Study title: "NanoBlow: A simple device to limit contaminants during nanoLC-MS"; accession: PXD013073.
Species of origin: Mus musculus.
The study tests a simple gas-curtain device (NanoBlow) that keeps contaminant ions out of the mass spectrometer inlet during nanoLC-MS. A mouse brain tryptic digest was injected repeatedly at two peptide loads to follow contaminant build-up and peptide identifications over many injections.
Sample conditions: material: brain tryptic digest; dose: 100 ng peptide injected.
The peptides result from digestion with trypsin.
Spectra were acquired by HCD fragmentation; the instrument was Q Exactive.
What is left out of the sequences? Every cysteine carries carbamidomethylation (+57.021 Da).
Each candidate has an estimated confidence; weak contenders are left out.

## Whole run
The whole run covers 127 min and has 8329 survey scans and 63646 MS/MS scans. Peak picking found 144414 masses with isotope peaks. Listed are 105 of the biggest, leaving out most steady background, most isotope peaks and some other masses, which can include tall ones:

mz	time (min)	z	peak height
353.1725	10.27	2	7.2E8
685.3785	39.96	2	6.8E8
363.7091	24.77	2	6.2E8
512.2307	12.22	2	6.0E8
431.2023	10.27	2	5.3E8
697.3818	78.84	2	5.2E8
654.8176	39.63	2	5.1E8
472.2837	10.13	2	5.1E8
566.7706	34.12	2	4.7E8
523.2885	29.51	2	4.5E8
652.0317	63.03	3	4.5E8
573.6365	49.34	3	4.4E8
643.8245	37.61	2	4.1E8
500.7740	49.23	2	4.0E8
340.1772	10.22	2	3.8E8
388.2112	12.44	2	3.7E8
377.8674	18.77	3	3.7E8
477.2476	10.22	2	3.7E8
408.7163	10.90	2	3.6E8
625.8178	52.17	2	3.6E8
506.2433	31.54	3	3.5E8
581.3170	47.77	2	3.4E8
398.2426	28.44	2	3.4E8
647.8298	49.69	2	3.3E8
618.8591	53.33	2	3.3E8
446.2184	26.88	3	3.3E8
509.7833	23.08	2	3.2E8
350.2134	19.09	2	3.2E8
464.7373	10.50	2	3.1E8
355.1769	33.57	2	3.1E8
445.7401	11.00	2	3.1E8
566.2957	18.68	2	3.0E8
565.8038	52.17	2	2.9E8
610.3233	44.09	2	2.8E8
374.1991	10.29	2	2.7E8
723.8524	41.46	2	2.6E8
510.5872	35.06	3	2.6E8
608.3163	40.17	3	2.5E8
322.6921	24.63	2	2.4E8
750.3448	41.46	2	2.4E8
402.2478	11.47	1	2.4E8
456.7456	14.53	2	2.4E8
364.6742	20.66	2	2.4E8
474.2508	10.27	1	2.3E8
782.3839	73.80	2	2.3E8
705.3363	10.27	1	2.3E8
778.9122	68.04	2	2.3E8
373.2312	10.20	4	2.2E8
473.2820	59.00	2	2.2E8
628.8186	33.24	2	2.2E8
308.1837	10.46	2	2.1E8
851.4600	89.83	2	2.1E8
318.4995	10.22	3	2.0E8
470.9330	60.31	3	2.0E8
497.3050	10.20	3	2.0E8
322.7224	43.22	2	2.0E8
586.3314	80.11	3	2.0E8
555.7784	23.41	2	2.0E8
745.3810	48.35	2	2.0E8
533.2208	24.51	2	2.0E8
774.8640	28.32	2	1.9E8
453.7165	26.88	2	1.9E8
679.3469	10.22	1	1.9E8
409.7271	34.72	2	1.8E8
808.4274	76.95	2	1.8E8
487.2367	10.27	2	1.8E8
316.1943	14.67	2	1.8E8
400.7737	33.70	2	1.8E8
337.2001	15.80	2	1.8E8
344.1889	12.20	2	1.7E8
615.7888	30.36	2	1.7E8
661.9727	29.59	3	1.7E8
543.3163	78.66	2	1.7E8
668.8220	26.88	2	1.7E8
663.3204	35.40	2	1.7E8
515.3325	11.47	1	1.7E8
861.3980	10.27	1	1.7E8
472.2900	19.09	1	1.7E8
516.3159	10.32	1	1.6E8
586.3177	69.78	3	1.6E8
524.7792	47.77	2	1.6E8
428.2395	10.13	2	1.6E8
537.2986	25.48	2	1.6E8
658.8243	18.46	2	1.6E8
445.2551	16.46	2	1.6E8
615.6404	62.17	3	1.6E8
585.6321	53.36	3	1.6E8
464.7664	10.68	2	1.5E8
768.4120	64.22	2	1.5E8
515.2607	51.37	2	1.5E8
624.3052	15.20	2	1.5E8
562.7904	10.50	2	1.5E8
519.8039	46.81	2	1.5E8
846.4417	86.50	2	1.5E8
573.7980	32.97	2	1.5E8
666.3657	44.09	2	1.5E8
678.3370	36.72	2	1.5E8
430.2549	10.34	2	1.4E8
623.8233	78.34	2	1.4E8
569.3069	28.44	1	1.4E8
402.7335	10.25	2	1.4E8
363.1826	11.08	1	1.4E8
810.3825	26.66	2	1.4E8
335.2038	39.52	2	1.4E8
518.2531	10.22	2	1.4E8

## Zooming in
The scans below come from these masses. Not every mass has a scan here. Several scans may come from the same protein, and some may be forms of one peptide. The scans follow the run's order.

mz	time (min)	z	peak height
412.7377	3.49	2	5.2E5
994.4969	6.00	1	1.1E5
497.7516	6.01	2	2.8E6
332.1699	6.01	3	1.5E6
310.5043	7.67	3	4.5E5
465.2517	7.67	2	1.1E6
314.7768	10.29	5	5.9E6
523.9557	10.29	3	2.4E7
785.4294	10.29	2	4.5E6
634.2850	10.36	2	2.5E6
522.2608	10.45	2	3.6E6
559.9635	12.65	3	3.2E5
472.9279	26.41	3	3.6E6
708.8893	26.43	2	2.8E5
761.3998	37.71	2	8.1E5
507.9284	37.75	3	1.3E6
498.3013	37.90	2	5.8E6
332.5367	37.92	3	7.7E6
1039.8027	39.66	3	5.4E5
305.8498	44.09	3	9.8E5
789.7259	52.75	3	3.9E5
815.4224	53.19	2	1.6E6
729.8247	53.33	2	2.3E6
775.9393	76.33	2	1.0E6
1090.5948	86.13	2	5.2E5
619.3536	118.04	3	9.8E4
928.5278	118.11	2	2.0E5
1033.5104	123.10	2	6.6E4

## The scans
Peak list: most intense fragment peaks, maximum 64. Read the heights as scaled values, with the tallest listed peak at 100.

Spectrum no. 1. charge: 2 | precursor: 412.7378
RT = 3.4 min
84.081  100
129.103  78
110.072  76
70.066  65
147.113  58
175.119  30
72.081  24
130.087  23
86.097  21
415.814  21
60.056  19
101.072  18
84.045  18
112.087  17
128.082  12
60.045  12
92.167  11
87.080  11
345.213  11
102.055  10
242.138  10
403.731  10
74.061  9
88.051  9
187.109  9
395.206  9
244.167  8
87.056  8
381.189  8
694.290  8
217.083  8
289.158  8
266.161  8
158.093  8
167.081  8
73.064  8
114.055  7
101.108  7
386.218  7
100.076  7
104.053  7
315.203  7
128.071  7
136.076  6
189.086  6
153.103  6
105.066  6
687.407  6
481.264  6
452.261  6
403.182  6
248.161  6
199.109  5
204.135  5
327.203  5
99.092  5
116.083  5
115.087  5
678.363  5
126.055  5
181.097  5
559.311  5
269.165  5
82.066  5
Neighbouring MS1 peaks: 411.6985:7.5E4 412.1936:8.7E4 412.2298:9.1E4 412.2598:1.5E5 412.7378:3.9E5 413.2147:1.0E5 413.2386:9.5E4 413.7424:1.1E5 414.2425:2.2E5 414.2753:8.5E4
Peak identities:
147.11: y(1) +K
248.16: y(2) +T
345.21: y(3) +P
559.31: y(5) +DV
687.41: y(6) +K
266.16: b(2) +HK
381.19: b(3) +D
289.16: b(5) 2+ +VP
678.36: b(6) +T
129.10: y(1)-H2O
130.09: y(1)-NH3
327.20: y(3)-H2O
403.73: prec-H2O 2+
70.07: imm P
72.08: imm V
74.06: imm T
84.08: imm K-NH3
101.11: imm K
110.07: imm H
Peptide call: HKDVPTK (0.99)

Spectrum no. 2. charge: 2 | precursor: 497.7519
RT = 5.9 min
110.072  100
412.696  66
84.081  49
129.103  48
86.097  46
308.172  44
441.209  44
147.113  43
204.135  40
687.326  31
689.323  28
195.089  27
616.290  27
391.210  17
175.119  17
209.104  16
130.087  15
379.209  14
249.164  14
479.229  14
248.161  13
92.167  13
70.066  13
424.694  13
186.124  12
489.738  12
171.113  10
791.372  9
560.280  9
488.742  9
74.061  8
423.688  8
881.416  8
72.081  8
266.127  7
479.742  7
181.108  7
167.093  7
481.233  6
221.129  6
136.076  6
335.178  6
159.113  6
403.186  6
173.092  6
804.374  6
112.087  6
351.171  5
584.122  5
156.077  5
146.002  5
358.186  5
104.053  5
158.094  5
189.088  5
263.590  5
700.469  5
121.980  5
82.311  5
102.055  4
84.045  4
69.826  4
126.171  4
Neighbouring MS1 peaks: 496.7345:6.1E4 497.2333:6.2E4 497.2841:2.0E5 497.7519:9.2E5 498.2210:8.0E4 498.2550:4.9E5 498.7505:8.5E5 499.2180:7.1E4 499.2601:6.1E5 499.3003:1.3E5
Peak identities:
147.11: y(1) +K
204.14: y(2) +G
335.18: y(3) +M
479.23: y(5) +SG
616.29: y(6) +H
687.33: y(7) +A
412.70: y(8) 2+ +H
881.42: y(9) +G
441.21: y(9) 2+
171.11: b(2) +IG
308.17: b(3) +H
379.21: b(4) +A
791.37: b(8)
424.69: b(9) 2+ +G
129.10: y(1)-H2O
130.09: y(1)-NH3
186.12: y(2)-H2O
488.74: prec-H2O 2+
167.09: internal GH-CO
181.11: internal HA-CO
195.09: internal GH
209.10: internal HA
266.13: internal GHA
403.19: internal GHAH
84.08: imm K-NH3
86.10: imm L/I
104.05: imm M
110.07: imm H
Peptide call: IGHAHSGMGK (0.85) / LGHAHAGM[Oxidation]GK (0.05)

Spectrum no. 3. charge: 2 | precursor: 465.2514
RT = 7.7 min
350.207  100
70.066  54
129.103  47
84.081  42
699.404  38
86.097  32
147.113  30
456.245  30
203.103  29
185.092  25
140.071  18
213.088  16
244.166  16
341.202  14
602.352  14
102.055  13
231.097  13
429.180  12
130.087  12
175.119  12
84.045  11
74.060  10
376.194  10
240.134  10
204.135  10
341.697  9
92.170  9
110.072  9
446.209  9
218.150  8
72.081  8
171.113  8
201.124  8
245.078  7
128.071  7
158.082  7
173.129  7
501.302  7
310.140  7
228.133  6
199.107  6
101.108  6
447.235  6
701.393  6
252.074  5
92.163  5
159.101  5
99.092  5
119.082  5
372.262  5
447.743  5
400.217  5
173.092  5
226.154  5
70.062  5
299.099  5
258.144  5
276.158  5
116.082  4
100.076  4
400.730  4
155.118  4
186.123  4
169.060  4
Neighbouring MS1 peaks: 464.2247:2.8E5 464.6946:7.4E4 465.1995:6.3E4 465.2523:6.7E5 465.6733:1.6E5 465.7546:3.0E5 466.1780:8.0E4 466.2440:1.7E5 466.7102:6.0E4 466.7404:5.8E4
Peak identities:
147.11: y(1) +K
244.17: y(2) +P
372.26: y(3) +K
501.30: y(4) +E
602.35: y(5) +T
699.40: y(6) +P
350.21: y(6) 2+
400.73: y(7) 2+ +T
231.10: b(2) +ET
129.10: y(1)-H2O
130.09: y(1)-NH3
226.15: y(2)-H2O
341.20: y(6)-H2O 2+
213.09: b(2)-H2O
310.14: b(3)-H2O
102.06: a(1)
203.10: a(2)
456.25: prec-H2O 2+
171.11: internal TP-CO
199.11: internal TP
240.13: internal EK-H2O
258.14: internal EK
70.07: imm P
74.06: imm T
84.05: imm E-H2O
84.08: imm K-NH3
101.11: imm K
Peptide call: ETPTEKPK (0.99)

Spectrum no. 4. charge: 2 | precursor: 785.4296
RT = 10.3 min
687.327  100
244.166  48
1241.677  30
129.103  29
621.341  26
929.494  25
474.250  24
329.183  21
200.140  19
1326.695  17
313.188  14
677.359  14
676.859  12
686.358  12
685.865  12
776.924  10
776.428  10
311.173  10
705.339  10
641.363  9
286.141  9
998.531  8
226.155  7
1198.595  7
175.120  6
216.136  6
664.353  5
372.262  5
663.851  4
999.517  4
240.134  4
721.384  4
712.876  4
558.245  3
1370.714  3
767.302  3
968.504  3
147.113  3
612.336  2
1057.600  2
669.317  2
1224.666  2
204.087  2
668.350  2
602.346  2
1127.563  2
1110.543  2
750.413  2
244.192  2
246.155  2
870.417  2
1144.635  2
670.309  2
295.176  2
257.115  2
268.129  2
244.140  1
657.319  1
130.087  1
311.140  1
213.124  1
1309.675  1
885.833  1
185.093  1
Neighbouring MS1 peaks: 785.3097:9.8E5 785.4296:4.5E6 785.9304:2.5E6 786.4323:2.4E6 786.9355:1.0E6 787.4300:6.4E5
Peak identities:
147.11: y(1) +K
244.17: y(2) +P
372.26: y(3) +K
602.35: y(5) +TE
929.49: y(8) +PTE
1057.60: y(9) +K
1241.68: y(11) +PS
621.34: y(11) 2+
1370.71: y(12) +E
685.87: y(12) 2+
200.14: b(2) +AK
329.18: b(3) +E
641.36: b(6) +PSK
968.50: b(9) +PTE
1198.60: b(11) +TE
1326.70: b(12) +K
663.85: b(12) 2+
129.10: y(1)-H2O
130.09: y(1)-NH3
226.16: y(2)-H2O
612.34: y(11)-H2O 2+
676.86: y(12)-H2O 2+
311.17: b(3)-H2O
721.38: b(7)-NH3
1309.68: b(12)-NH3
776.43: prec-H2O 2+
776.92: prec-NH3 2+
185.09: internal PS
216.14: internal SK
295.18: internal PSK-H2O
313.19: internal PSK
558.25: internal PTETE
664.35: b(12) 2+ M+1
677.36: y(12)-H2O 2+ M+1
Peptide call: AKEPSKPTETEKPK (0.99)

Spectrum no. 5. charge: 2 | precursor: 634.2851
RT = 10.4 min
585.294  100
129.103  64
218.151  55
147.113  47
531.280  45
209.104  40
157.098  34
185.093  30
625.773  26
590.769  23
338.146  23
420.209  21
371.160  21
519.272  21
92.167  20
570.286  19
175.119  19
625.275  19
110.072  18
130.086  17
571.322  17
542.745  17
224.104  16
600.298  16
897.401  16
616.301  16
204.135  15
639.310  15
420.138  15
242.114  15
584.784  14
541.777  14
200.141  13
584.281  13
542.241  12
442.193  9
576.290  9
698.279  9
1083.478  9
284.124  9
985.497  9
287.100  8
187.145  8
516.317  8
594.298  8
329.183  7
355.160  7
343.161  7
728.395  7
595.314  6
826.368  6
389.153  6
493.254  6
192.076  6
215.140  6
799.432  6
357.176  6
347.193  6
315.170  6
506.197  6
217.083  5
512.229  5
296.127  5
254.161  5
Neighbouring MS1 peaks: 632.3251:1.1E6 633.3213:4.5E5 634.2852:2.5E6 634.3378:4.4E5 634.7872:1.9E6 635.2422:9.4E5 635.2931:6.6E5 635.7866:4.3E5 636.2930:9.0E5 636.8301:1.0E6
Peak identities:
147.11: y(1) +K
218.15: y(2) +A
347.19: y(3) +E
531.28: y(5) +PS
698.28: y(6) +S[Phospho]
826.37: y(7) +K
897.40: y(8) +A
1083.48: y(10) +GE
542.24: y(10) 2+
590.77: y(11) 2+ +P
185.09: b(2) +SP
242.11: b(3) +G
371.16: b(4) +E
442.19: b(5) +A
570.29: b(6) +K
129.10: y(1)-H2O
130.09: y(1)-NH3
200.14: y(2)-H2O
329.18: y(3)-H2O
600.30: y(6)-H3PO4
728.40: y(7)-H3PO4
799.43: y(8)-H3PO4
985.50: y(10)-H3PO4
493.25: y(10)-H3PO4 2+
541.78: y(11)-H3PO4 2+
224.10: b(3)-H2O
639.31: b(7)-H3PO4
157.10: a(2)
343.16: a(4)
585.29: prec-H3PO4 2+
625.28: prec-H2O 2+
625.77: prec-NH3 2+
217.08: internal SE
284.12: internal PGE
355.16: internal PGEA
Peptide call: SPGEAKS[Phospho]PSEAK (0.99)

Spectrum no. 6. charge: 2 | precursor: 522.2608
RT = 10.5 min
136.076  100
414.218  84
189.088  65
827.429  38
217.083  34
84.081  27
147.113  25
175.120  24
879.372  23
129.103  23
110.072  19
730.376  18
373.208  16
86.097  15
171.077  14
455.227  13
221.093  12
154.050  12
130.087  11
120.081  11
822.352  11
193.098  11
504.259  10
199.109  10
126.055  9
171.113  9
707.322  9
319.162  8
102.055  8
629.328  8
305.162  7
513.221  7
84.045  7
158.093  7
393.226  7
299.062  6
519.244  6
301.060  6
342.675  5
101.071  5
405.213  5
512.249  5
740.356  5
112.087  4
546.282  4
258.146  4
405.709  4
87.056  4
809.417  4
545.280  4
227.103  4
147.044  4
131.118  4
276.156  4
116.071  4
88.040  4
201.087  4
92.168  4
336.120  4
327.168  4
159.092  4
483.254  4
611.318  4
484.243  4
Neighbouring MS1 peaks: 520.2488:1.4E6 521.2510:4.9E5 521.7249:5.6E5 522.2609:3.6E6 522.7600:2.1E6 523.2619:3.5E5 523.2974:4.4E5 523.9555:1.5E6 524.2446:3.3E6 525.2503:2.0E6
Peak identities:
147.11: y(1) +K
276.16: y(2) +E
373.21: y(3) +P
629.33: y(5) +QQ
730.38: y(6) +T
827.43: y(7) +P
414.22: y(7) 2+
217.08: b(2) +SE
129.10: y(1)-H2O
130.09: y(1)-NH3
258.15: y(2)-H2O
483.25: y(4)-H2O
484.24: y(4)-NH3
611.32: y(5)-H2O
809.42: y(7)-H2O
405.21: y(7)-H2O 2+
189.09: a(2)
171.11: internal PT-CO
199.11: internal PT
227.10: internal EP
327.17: internal PTQ
455.23: internal PTQQ
84.05: imm E-H2O
84.08: imm K-NH3
101.07: imm Q
102.06: imm E
Peptide call: SEPTQQPEK (0.99)

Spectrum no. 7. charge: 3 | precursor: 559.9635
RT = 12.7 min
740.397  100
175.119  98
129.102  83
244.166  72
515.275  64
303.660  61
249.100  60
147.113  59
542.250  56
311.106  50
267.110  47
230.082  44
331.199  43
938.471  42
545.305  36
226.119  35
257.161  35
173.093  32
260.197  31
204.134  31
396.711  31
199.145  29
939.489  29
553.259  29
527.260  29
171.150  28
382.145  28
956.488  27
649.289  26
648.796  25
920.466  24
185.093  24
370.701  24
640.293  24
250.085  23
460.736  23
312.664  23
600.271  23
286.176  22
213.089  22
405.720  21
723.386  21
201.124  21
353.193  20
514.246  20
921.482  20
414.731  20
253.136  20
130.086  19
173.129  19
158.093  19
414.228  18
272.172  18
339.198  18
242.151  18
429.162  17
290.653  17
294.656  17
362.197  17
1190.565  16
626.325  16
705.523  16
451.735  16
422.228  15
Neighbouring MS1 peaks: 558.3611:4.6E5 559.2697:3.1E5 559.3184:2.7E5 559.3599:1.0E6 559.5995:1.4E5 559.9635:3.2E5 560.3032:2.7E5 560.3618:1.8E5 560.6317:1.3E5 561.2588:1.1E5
Peak identities:
147.11: y(1) +K
331.20: y(3) +PS
515.28: y(5) +PS
740.40: y(7) +PQ
370.70: y(7) 2+
422.23: b(4)
312.66: b(6) 2+ +TT
723.39: b(7) +V
362.20: b(7) 2+
405.72: b(8) 2+ +S
938.47: b(9) +Q
129.10: y(1)-H2O
130.09: y(1)-NH3
626.33: y(6)-NH3
253.14: b(5)-H2O 2+
303.66: b(6)-H2O 2+
353.19: b(7)-H2O 2+
396.71: b(8)-H2O 2+
920.47: b(9)-H2O
460.74: b(9)-H2O 2+
Peptide call: RGAHTTVSQPQPSPSK (0.99)

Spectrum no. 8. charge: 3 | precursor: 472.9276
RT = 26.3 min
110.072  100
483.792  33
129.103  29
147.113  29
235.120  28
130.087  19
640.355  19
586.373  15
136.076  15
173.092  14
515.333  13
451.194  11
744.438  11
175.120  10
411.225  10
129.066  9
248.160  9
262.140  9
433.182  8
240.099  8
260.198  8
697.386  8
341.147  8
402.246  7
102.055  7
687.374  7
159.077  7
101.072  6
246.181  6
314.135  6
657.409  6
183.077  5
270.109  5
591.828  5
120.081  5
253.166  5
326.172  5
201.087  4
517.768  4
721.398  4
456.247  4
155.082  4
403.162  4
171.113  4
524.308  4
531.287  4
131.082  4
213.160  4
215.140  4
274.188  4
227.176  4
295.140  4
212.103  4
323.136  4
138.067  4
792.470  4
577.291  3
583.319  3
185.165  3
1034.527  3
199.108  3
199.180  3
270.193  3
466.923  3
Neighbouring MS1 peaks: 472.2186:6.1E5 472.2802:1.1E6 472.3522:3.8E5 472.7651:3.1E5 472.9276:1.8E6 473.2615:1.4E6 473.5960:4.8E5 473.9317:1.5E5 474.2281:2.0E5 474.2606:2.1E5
Peak identities:
147.11: y(1) +K
246.18: y(2) +V
697.39: y(6)
483.79: y(8) 2+ +IR
591.83: y(10) 2+ +TD
640.36: y(11) 2+ +P
235.12: b(2) +HP
451.19: b(4) +TD
129.10: y(1)-H2O
130.09: y(1)-NH3
433.18: b(4)-H2O
577.29: b(10)-H2O 2+
466.92: prec-H2O 3+
171.11: internal PT-CO
199.11: internal PT
270.19: internal IR
314.14: internal PTD
583.32: internal PTDIR
101.07: imm Q
102.06: imm E
110.07: imm H
Peptide call: HPTDIRPPEQVK (0.99)

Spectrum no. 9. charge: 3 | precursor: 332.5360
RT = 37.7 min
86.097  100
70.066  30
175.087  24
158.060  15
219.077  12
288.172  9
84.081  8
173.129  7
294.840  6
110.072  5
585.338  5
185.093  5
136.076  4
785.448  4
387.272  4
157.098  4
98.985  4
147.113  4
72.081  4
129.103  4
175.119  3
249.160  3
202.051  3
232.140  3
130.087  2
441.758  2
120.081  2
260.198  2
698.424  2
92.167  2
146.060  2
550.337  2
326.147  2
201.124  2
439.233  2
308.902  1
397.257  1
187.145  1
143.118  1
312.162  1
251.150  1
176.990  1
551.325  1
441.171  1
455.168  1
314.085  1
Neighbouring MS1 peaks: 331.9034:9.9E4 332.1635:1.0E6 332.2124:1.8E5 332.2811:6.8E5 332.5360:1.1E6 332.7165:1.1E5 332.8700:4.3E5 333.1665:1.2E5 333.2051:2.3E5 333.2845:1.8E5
Peak identities:
147.11: y(1) +K
260.20: y(2) +I
397.26: y(3) +H
585.34: y(5) +ST
698.42: y(6) +I
785.45: y(7) +S
441.76: y(8) 2+ +P
294.84: y(8) 3+
129.10: y(1)-H2O
130.09: y(1)-NH3
157.10: internal PS-CO
173.13: internal SI-CO
185.09: internal PS
201.12: internal SI
251.15: internal HI
326.15: internal STH
439.23: internal ISTH
70.07: imm P
84.08: imm K-NH3
86.10: imm L/I
110.07: imm H
Peptide call: IPSISTHIK (0.99)

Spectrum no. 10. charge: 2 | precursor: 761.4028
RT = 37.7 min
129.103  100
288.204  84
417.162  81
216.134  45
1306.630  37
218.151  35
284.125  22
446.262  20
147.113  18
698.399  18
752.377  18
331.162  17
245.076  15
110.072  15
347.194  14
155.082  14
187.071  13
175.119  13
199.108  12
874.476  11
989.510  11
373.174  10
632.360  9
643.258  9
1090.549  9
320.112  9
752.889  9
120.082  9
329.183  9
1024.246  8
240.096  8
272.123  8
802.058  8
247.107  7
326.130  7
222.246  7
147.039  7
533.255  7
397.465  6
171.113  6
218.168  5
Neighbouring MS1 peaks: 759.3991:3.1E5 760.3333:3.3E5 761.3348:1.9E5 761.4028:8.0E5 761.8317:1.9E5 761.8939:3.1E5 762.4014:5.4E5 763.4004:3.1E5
Peak identities:
147.11: y(1) +K
218.15: y(2) +A
347.19: y(3) +E
446.26: y(4) +V
632.36: y(6) +SV
874.48: y(8) +EL
989.51: y(9) +D
1090.55: y(10) +T
1306.63: y(12) +DT
216.13: b(2) +SK
331.16: b(3) +D
533.26: b(5) +TT
129.10: y(1)-H2O
329.18: y(3)-H2O
199.11: b(2)-NH3
752.38: prec-H2O 2+
Peptide call: SKDTTDELSVVEAK (0.90)

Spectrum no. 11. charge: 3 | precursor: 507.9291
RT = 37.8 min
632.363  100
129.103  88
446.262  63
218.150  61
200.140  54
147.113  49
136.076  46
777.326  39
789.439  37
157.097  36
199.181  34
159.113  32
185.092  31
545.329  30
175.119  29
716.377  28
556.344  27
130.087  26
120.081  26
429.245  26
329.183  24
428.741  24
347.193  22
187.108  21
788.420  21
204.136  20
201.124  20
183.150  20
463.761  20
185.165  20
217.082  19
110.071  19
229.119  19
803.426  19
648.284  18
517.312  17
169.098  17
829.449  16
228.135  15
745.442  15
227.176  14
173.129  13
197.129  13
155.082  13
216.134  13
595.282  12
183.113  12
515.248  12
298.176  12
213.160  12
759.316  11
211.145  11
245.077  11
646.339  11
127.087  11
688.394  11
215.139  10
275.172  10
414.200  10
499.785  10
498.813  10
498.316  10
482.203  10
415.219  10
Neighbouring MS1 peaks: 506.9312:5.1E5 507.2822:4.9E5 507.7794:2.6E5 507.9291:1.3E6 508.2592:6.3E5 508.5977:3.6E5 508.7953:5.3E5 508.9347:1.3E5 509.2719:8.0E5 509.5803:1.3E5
Same neutral mass as scan 10, in a different charge state and at about the same time. Recurring here: scan 10's b(2), y(1), y(2), y(3), y(4) and y(6).
Peak identities:
147.11: y(1) +K
218.15: y(2) +A
347.19: y(3) +E
446.26: y(4) +V
545.33: y(5) +V
632.36: y(6) +S
745.44: y(7) +L
216.13: b(2) +SK
648.28: b(6)
777.33: b(7) +E
129.10: y(1)-H2O
130.09: y(1)-NH3
200.14: y(2)-H2O
201.12: y(2)-NH3
329.18: y(3)-H2O
428.74: y(8)-H2O 2+
414.20: b(4)-H2O
515.25: b(5)-H2O
759.32: b(7)-H2O
415.22: internal SVVE
429.25: y(8)-H2O 2+ M+1
Peptide call: SKDTTDELSVVEAK (0.99)

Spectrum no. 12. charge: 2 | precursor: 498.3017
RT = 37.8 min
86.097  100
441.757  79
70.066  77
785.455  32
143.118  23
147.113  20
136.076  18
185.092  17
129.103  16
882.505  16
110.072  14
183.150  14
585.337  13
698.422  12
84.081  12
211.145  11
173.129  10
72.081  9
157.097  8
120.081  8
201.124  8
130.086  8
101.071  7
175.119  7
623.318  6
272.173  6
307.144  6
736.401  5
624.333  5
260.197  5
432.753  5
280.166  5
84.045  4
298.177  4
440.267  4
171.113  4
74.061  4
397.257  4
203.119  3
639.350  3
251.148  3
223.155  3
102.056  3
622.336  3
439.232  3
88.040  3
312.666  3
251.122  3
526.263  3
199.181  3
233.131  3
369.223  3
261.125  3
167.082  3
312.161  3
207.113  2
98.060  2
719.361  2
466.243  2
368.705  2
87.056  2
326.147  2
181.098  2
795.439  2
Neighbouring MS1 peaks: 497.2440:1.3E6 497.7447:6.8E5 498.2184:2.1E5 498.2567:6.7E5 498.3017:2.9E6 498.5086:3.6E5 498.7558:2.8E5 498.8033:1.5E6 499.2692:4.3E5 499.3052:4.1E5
The same neutral mass as scan 9, in a different charge state and at about the same time. The peaks in common include that scan's y(1), y(2), y(3), y(5), y(6), y(7) and y(8) 2+.
Peak identities:
147.11: y(1) +K
260.20: y(2) +I
397.26: y(3) +H
585.34: y(5) +ST
698.42: y(6) +I
785.46: y(7) +S
882.51: y(8) +P
441.76: y(8) 2+
211.15: b(2) +IP
298.18: b(3) +S
736.40: b(7)
368.71: b(7) 2+
129.10: y(1)-H2O
130.09: y(1)-NH3
432.75: y(8)-H2O 2+
280.17: b(3)-H2O
183.15: a(2)
157.10: internal PS-CO
167.08: internal PS-H2O
173.13: internal SI-CO
185.09: internal PS
201.12: internal SI
326.15: internal STH
439.23: internal ISTH
623.32: internal PSISTH
70.07: imm P
74.06: imm T
84.08: imm K-NH3
86.10: imm L/I
110.07: imm H
Peptide call: IPSISTHIK (0.99)

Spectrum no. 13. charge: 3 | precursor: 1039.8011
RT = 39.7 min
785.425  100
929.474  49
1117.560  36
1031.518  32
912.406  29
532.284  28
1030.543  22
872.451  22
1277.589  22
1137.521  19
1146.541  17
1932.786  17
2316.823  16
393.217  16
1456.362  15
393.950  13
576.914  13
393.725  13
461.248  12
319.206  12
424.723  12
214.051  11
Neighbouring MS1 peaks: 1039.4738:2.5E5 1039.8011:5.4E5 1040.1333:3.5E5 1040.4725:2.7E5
Peak identities:
461.25: y(4)
532.28: y(5) +A
785.43: y(8) +PGV
393.22: y(8) 2+
872.45: y(9) +S
929.47: y(10) +G
1117.56: y(12) +ST
1277.59: y(13) +C
912.41: b(9)
1137.52: b(11) +PQ
Peptide call: SSSPSEHLSPQQDGVDTSCSTGSPGVATANR picked at isotope +1 (0.75) / SSSPSEHLSPQQ[Deamidated]DGVDTSCSTGSPGVATANR (0.10)

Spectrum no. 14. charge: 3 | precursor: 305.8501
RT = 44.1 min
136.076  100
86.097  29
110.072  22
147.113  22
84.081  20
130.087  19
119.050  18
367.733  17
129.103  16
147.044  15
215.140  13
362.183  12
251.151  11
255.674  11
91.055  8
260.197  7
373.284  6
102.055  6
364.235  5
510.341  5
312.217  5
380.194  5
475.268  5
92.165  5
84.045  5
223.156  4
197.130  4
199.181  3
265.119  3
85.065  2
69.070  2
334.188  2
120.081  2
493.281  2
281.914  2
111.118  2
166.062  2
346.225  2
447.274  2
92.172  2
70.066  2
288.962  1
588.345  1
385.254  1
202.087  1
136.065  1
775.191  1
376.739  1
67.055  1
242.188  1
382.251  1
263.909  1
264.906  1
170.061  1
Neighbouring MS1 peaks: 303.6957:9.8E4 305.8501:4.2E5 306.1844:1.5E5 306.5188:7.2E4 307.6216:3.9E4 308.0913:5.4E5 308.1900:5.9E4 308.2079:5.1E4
Peak identities:
147.11: y(1) +K
260.20: y(2) +I
373.28: y(3) +L
510.34: y(4) +H
255.67: y(4) 2+
312.22: y(5) 2+ +I
376.74: y(6) 2+ +E
129.10: y(1)-H2O
130.09: y(1)-NH3
242.19: y(2)-H2O
367.73: y(6)-H2O 2+
265.12: a(2)
223.16: internal IH-CO
251.15: internal IH
362.18: internal EIH-H2O
364.24: internal IHL
380.19: internal EIH
493.28: internal EIHL
84.05: imm E-H2O
84.08: imm K-NH3
86.10: imm L/I
102.06: imm E
110.07: imm H
136.08: imm Y
Peptide call: YEIHLIK (0.99)

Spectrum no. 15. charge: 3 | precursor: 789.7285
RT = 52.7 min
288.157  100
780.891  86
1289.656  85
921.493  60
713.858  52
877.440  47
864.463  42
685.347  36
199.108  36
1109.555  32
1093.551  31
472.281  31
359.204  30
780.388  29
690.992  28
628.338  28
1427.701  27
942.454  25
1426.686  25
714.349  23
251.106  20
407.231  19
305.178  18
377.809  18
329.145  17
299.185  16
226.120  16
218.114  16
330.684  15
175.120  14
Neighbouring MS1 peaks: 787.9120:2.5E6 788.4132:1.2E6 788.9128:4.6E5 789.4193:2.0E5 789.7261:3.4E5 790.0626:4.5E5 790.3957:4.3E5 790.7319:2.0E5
Peak identities:
175.12: y(1) +R
359.20: y(3) +SP
472.28: y(4) +I
305.18: y(5) 2+ +H
864.46: y(8) +PAS
921.49: y(9) +G
1109.56: y(11) +ST
685.35: y(13) 2+ +PY
1426.69: y(14) +G
713.86: y(14) 2+
226.12: b(3) +PAG
1427.70: y(14) M+1
Peptide call: PAGSCLGAQVGPYSTGPASHISPR (0.90)

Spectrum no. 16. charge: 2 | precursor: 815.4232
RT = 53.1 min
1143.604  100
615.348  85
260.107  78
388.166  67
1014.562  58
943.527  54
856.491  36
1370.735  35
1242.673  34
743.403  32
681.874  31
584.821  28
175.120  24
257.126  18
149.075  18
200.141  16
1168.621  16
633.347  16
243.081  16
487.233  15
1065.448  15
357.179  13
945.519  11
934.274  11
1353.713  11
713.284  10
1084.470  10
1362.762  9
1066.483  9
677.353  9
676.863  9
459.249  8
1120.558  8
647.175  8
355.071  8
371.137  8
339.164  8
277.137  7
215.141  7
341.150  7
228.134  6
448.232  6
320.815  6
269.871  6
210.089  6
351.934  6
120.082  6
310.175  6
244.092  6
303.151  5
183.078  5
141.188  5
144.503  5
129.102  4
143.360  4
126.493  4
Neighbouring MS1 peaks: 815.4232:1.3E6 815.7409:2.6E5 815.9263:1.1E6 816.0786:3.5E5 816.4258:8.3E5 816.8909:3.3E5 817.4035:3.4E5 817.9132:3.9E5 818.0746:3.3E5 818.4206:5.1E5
Peak identities:
175.12: y(1) +R
615.35: y(5)
743.40: y(6) +Q
856.49: y(7) +L
943.53: y(8) +S
1014.56: y(9) +A
1143.60: y(10) +E
1242.67: y(11) +V
1370.74: y(12) +Q
260.11: b(2) +MQ
388.17: b(3) +Q
487.23: b(4) +V
1353.71: y(12)-NH3
676.86: y(12)-H2O 2+
677.35: y(12)-NH3 2+
243.08: b(2)-NH3
371.14: b(3)-NH3
200.14: internal QV-CO
215.14: internal TL
228.13: internal QV
257.13: internal QQ
357.18: internal QVE
Peptide call: MQQVEASLQPETLR (0.99)

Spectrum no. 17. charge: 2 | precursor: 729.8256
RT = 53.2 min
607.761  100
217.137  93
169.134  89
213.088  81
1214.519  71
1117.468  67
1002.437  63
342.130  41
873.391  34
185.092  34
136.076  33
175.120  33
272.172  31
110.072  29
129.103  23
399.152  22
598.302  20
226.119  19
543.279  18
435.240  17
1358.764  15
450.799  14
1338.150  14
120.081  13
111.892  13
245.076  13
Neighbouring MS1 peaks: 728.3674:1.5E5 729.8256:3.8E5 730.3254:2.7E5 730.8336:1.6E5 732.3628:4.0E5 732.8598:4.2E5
Peak identities:
175.12: y(1) +R
272.17: y(2) +P
435.24: y(3) +Y
598.30: y(4) +Y
873.39: y(7) +GSM
1002.44: y(8) +E
1117.47: y(9) +D
1214.52: y(10) +P
607.76: y(10) 2+
217.14: a(2)
185.09: internal PD-CO
213.09: internal PD
245.08: internal DE
342.13: internal PDE
399.15: internal PDEG
136.08: imm Y
Peptide call: LMPDEGSMYYPR (0.99)

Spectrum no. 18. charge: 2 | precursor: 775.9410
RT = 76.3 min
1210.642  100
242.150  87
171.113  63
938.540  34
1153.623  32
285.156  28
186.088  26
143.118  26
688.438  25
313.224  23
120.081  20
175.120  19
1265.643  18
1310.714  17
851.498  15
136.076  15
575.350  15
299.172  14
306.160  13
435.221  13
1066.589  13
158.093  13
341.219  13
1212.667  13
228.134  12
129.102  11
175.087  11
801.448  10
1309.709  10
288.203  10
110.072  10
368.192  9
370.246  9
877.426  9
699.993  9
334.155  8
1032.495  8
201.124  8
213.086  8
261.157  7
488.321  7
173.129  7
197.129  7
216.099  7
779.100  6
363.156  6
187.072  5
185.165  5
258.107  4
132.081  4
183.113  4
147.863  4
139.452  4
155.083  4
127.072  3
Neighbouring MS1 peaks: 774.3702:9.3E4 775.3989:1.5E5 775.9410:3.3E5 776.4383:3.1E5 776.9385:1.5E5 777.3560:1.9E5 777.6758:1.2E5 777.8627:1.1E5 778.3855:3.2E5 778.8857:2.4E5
Peak identities:
175.12: y(1) +R
288.20: y(2) +L
488.32: y(4) +SI
575.35: y(5) +S
688.44: y(6) +L
851.50: y(7) +Y
938.54: y(8) +S
1066.59: y(9) +Q
1153.62: y(10) +S
1210.64: y(11) +G
1309.71: y(12) +V
171.11: b(2) +VA
242.15: b(3) +A
341.22: b(4) +V
158.09: y(1)-NH3
143.12: a(2)
313.22: a(4)
173.13: internal LS-CO
183.11: internal LS-H2O
201.12: internal LS
216.10: internal SQ
228.13: internal AVG
299.17: internal AAVG
136.08: imm Y
1310.71: y(12) M+1
Peptide call: VAAVGSQSYLSSILR (0.99)

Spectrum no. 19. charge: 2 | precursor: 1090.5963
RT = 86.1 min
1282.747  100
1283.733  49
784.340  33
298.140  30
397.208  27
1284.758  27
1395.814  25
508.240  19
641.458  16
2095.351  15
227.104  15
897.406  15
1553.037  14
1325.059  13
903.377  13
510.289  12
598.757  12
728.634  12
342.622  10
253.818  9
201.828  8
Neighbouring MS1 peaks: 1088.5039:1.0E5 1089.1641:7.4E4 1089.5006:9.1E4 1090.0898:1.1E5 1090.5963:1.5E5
Peak identities:
227.10: b(2) +EP
298.14: b(3) +A
397.21: b(4) +V
510.29: b(5) +L
Peptide call: EPAVLMGILGIYKCTFTHK picked at isotope +2 (0.60)

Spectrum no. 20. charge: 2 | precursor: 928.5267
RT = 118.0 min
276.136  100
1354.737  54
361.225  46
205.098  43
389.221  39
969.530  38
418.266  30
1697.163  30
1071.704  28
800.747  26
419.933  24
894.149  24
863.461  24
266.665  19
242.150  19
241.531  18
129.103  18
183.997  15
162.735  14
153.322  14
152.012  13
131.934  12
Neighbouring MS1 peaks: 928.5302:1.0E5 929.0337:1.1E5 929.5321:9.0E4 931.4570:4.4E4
Peak identities:
418.27: y(4)
969.53: y(9)
1354.74: y(13)
205.10: b(2) +FG
276.14: b(3) +A
389.22: b(4) +I
129.10: y(1)-H2O
361.23: a(4)
242.15: internal GAI
Peptide call: FGAILGNTIFASFVGITK (0.90)

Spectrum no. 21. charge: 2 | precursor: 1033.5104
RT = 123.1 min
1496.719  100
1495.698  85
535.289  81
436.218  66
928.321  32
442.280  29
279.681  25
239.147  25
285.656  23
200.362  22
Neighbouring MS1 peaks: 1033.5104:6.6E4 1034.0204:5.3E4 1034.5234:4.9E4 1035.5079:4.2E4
Peak identities:
436.22: y(4)
535.29: y(5) +V
Peptide call: VENQHDYQDITSVVAM[Oxidation]AK picked at isotope +2 (0.55)

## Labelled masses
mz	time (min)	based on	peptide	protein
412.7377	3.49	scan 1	HKDVPTK	Phyhipl
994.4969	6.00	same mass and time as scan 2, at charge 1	IGHAHSGMGK (modification uncertain)	-
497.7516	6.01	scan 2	IGHAHSGMGK (modification uncertain)	-
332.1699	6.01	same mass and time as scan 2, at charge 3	IGHAHSGMGK (modification uncertain)	-
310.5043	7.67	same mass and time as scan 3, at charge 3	ETPTEKPK	Nefh
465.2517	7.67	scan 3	ETPTEKPK	Nefh
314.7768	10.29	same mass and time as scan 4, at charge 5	AKEPSKPTETEKPK	Nefh
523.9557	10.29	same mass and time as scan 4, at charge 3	AKEPSKPTETEKPK	Nefh
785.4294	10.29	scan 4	AKEPSKPTETEKPK	Nefh
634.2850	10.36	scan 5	SPGEAKS[Phospho]PSEAK	Nefh
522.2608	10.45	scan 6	SEPTQQPEK	Atl1
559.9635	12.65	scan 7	RGAHTTVSQPQPSPSK	Nckipsd
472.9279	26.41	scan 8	HPTDIRPPEQVK	Nefh
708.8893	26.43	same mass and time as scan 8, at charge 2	HPTDIRPPEQVK	Nefh
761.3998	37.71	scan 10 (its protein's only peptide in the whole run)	SKDTTDELSVVEAK	Gjc3 (rests on one peptide)
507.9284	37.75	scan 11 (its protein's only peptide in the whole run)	SKDTTDELSVVEAK	Gjc3 (rests on one peptide)
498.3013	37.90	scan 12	IPSISTHIK	Nefh
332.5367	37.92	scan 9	IPSISTHIK	Nefh
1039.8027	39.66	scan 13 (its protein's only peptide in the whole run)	SSSPSEHLSPQQDGVDTSCSTGSPGVATANR picked at isotope +1 (uncertain)	S1pr5 (rests on one peptide)
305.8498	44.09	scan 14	YEIHLIK	L1cam
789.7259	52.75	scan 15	PAGSCLGAQVGPYSTGPASHISPR	Camkk1
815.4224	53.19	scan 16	MQQVEASLQPETLR	Serpina3k (or a close relative)
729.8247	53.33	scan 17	LMPDEGSMYYPR	Gdap1
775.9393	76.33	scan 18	VAAVGSQSYLSSILR	Pacs1
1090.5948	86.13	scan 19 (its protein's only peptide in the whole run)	EPAVLMGILGIYKCTFTHK picked at isotope +2 (uncertain)	Scyl2, if the peptide is right (rests on one peptide)
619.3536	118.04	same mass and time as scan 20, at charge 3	FGAILGNTIFASFVGITK	Sv2b
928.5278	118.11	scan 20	FGAILGNTIFASFVGITK	Sv2b
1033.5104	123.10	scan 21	VENQHDYQDITSVVAM[Oxidation]AK picked at isotope +2 (uncertain)	Syn3, if the peptide is right

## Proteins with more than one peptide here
- Scans 3, 4, 5, 8, 9 and 12: 5 peptides of Neurofilament heavy polypeptide (Nefh, P19246). These scans cover residues 427-435, 589-600, 847-858, 938-945 and 997-1010 of its 1090 residues.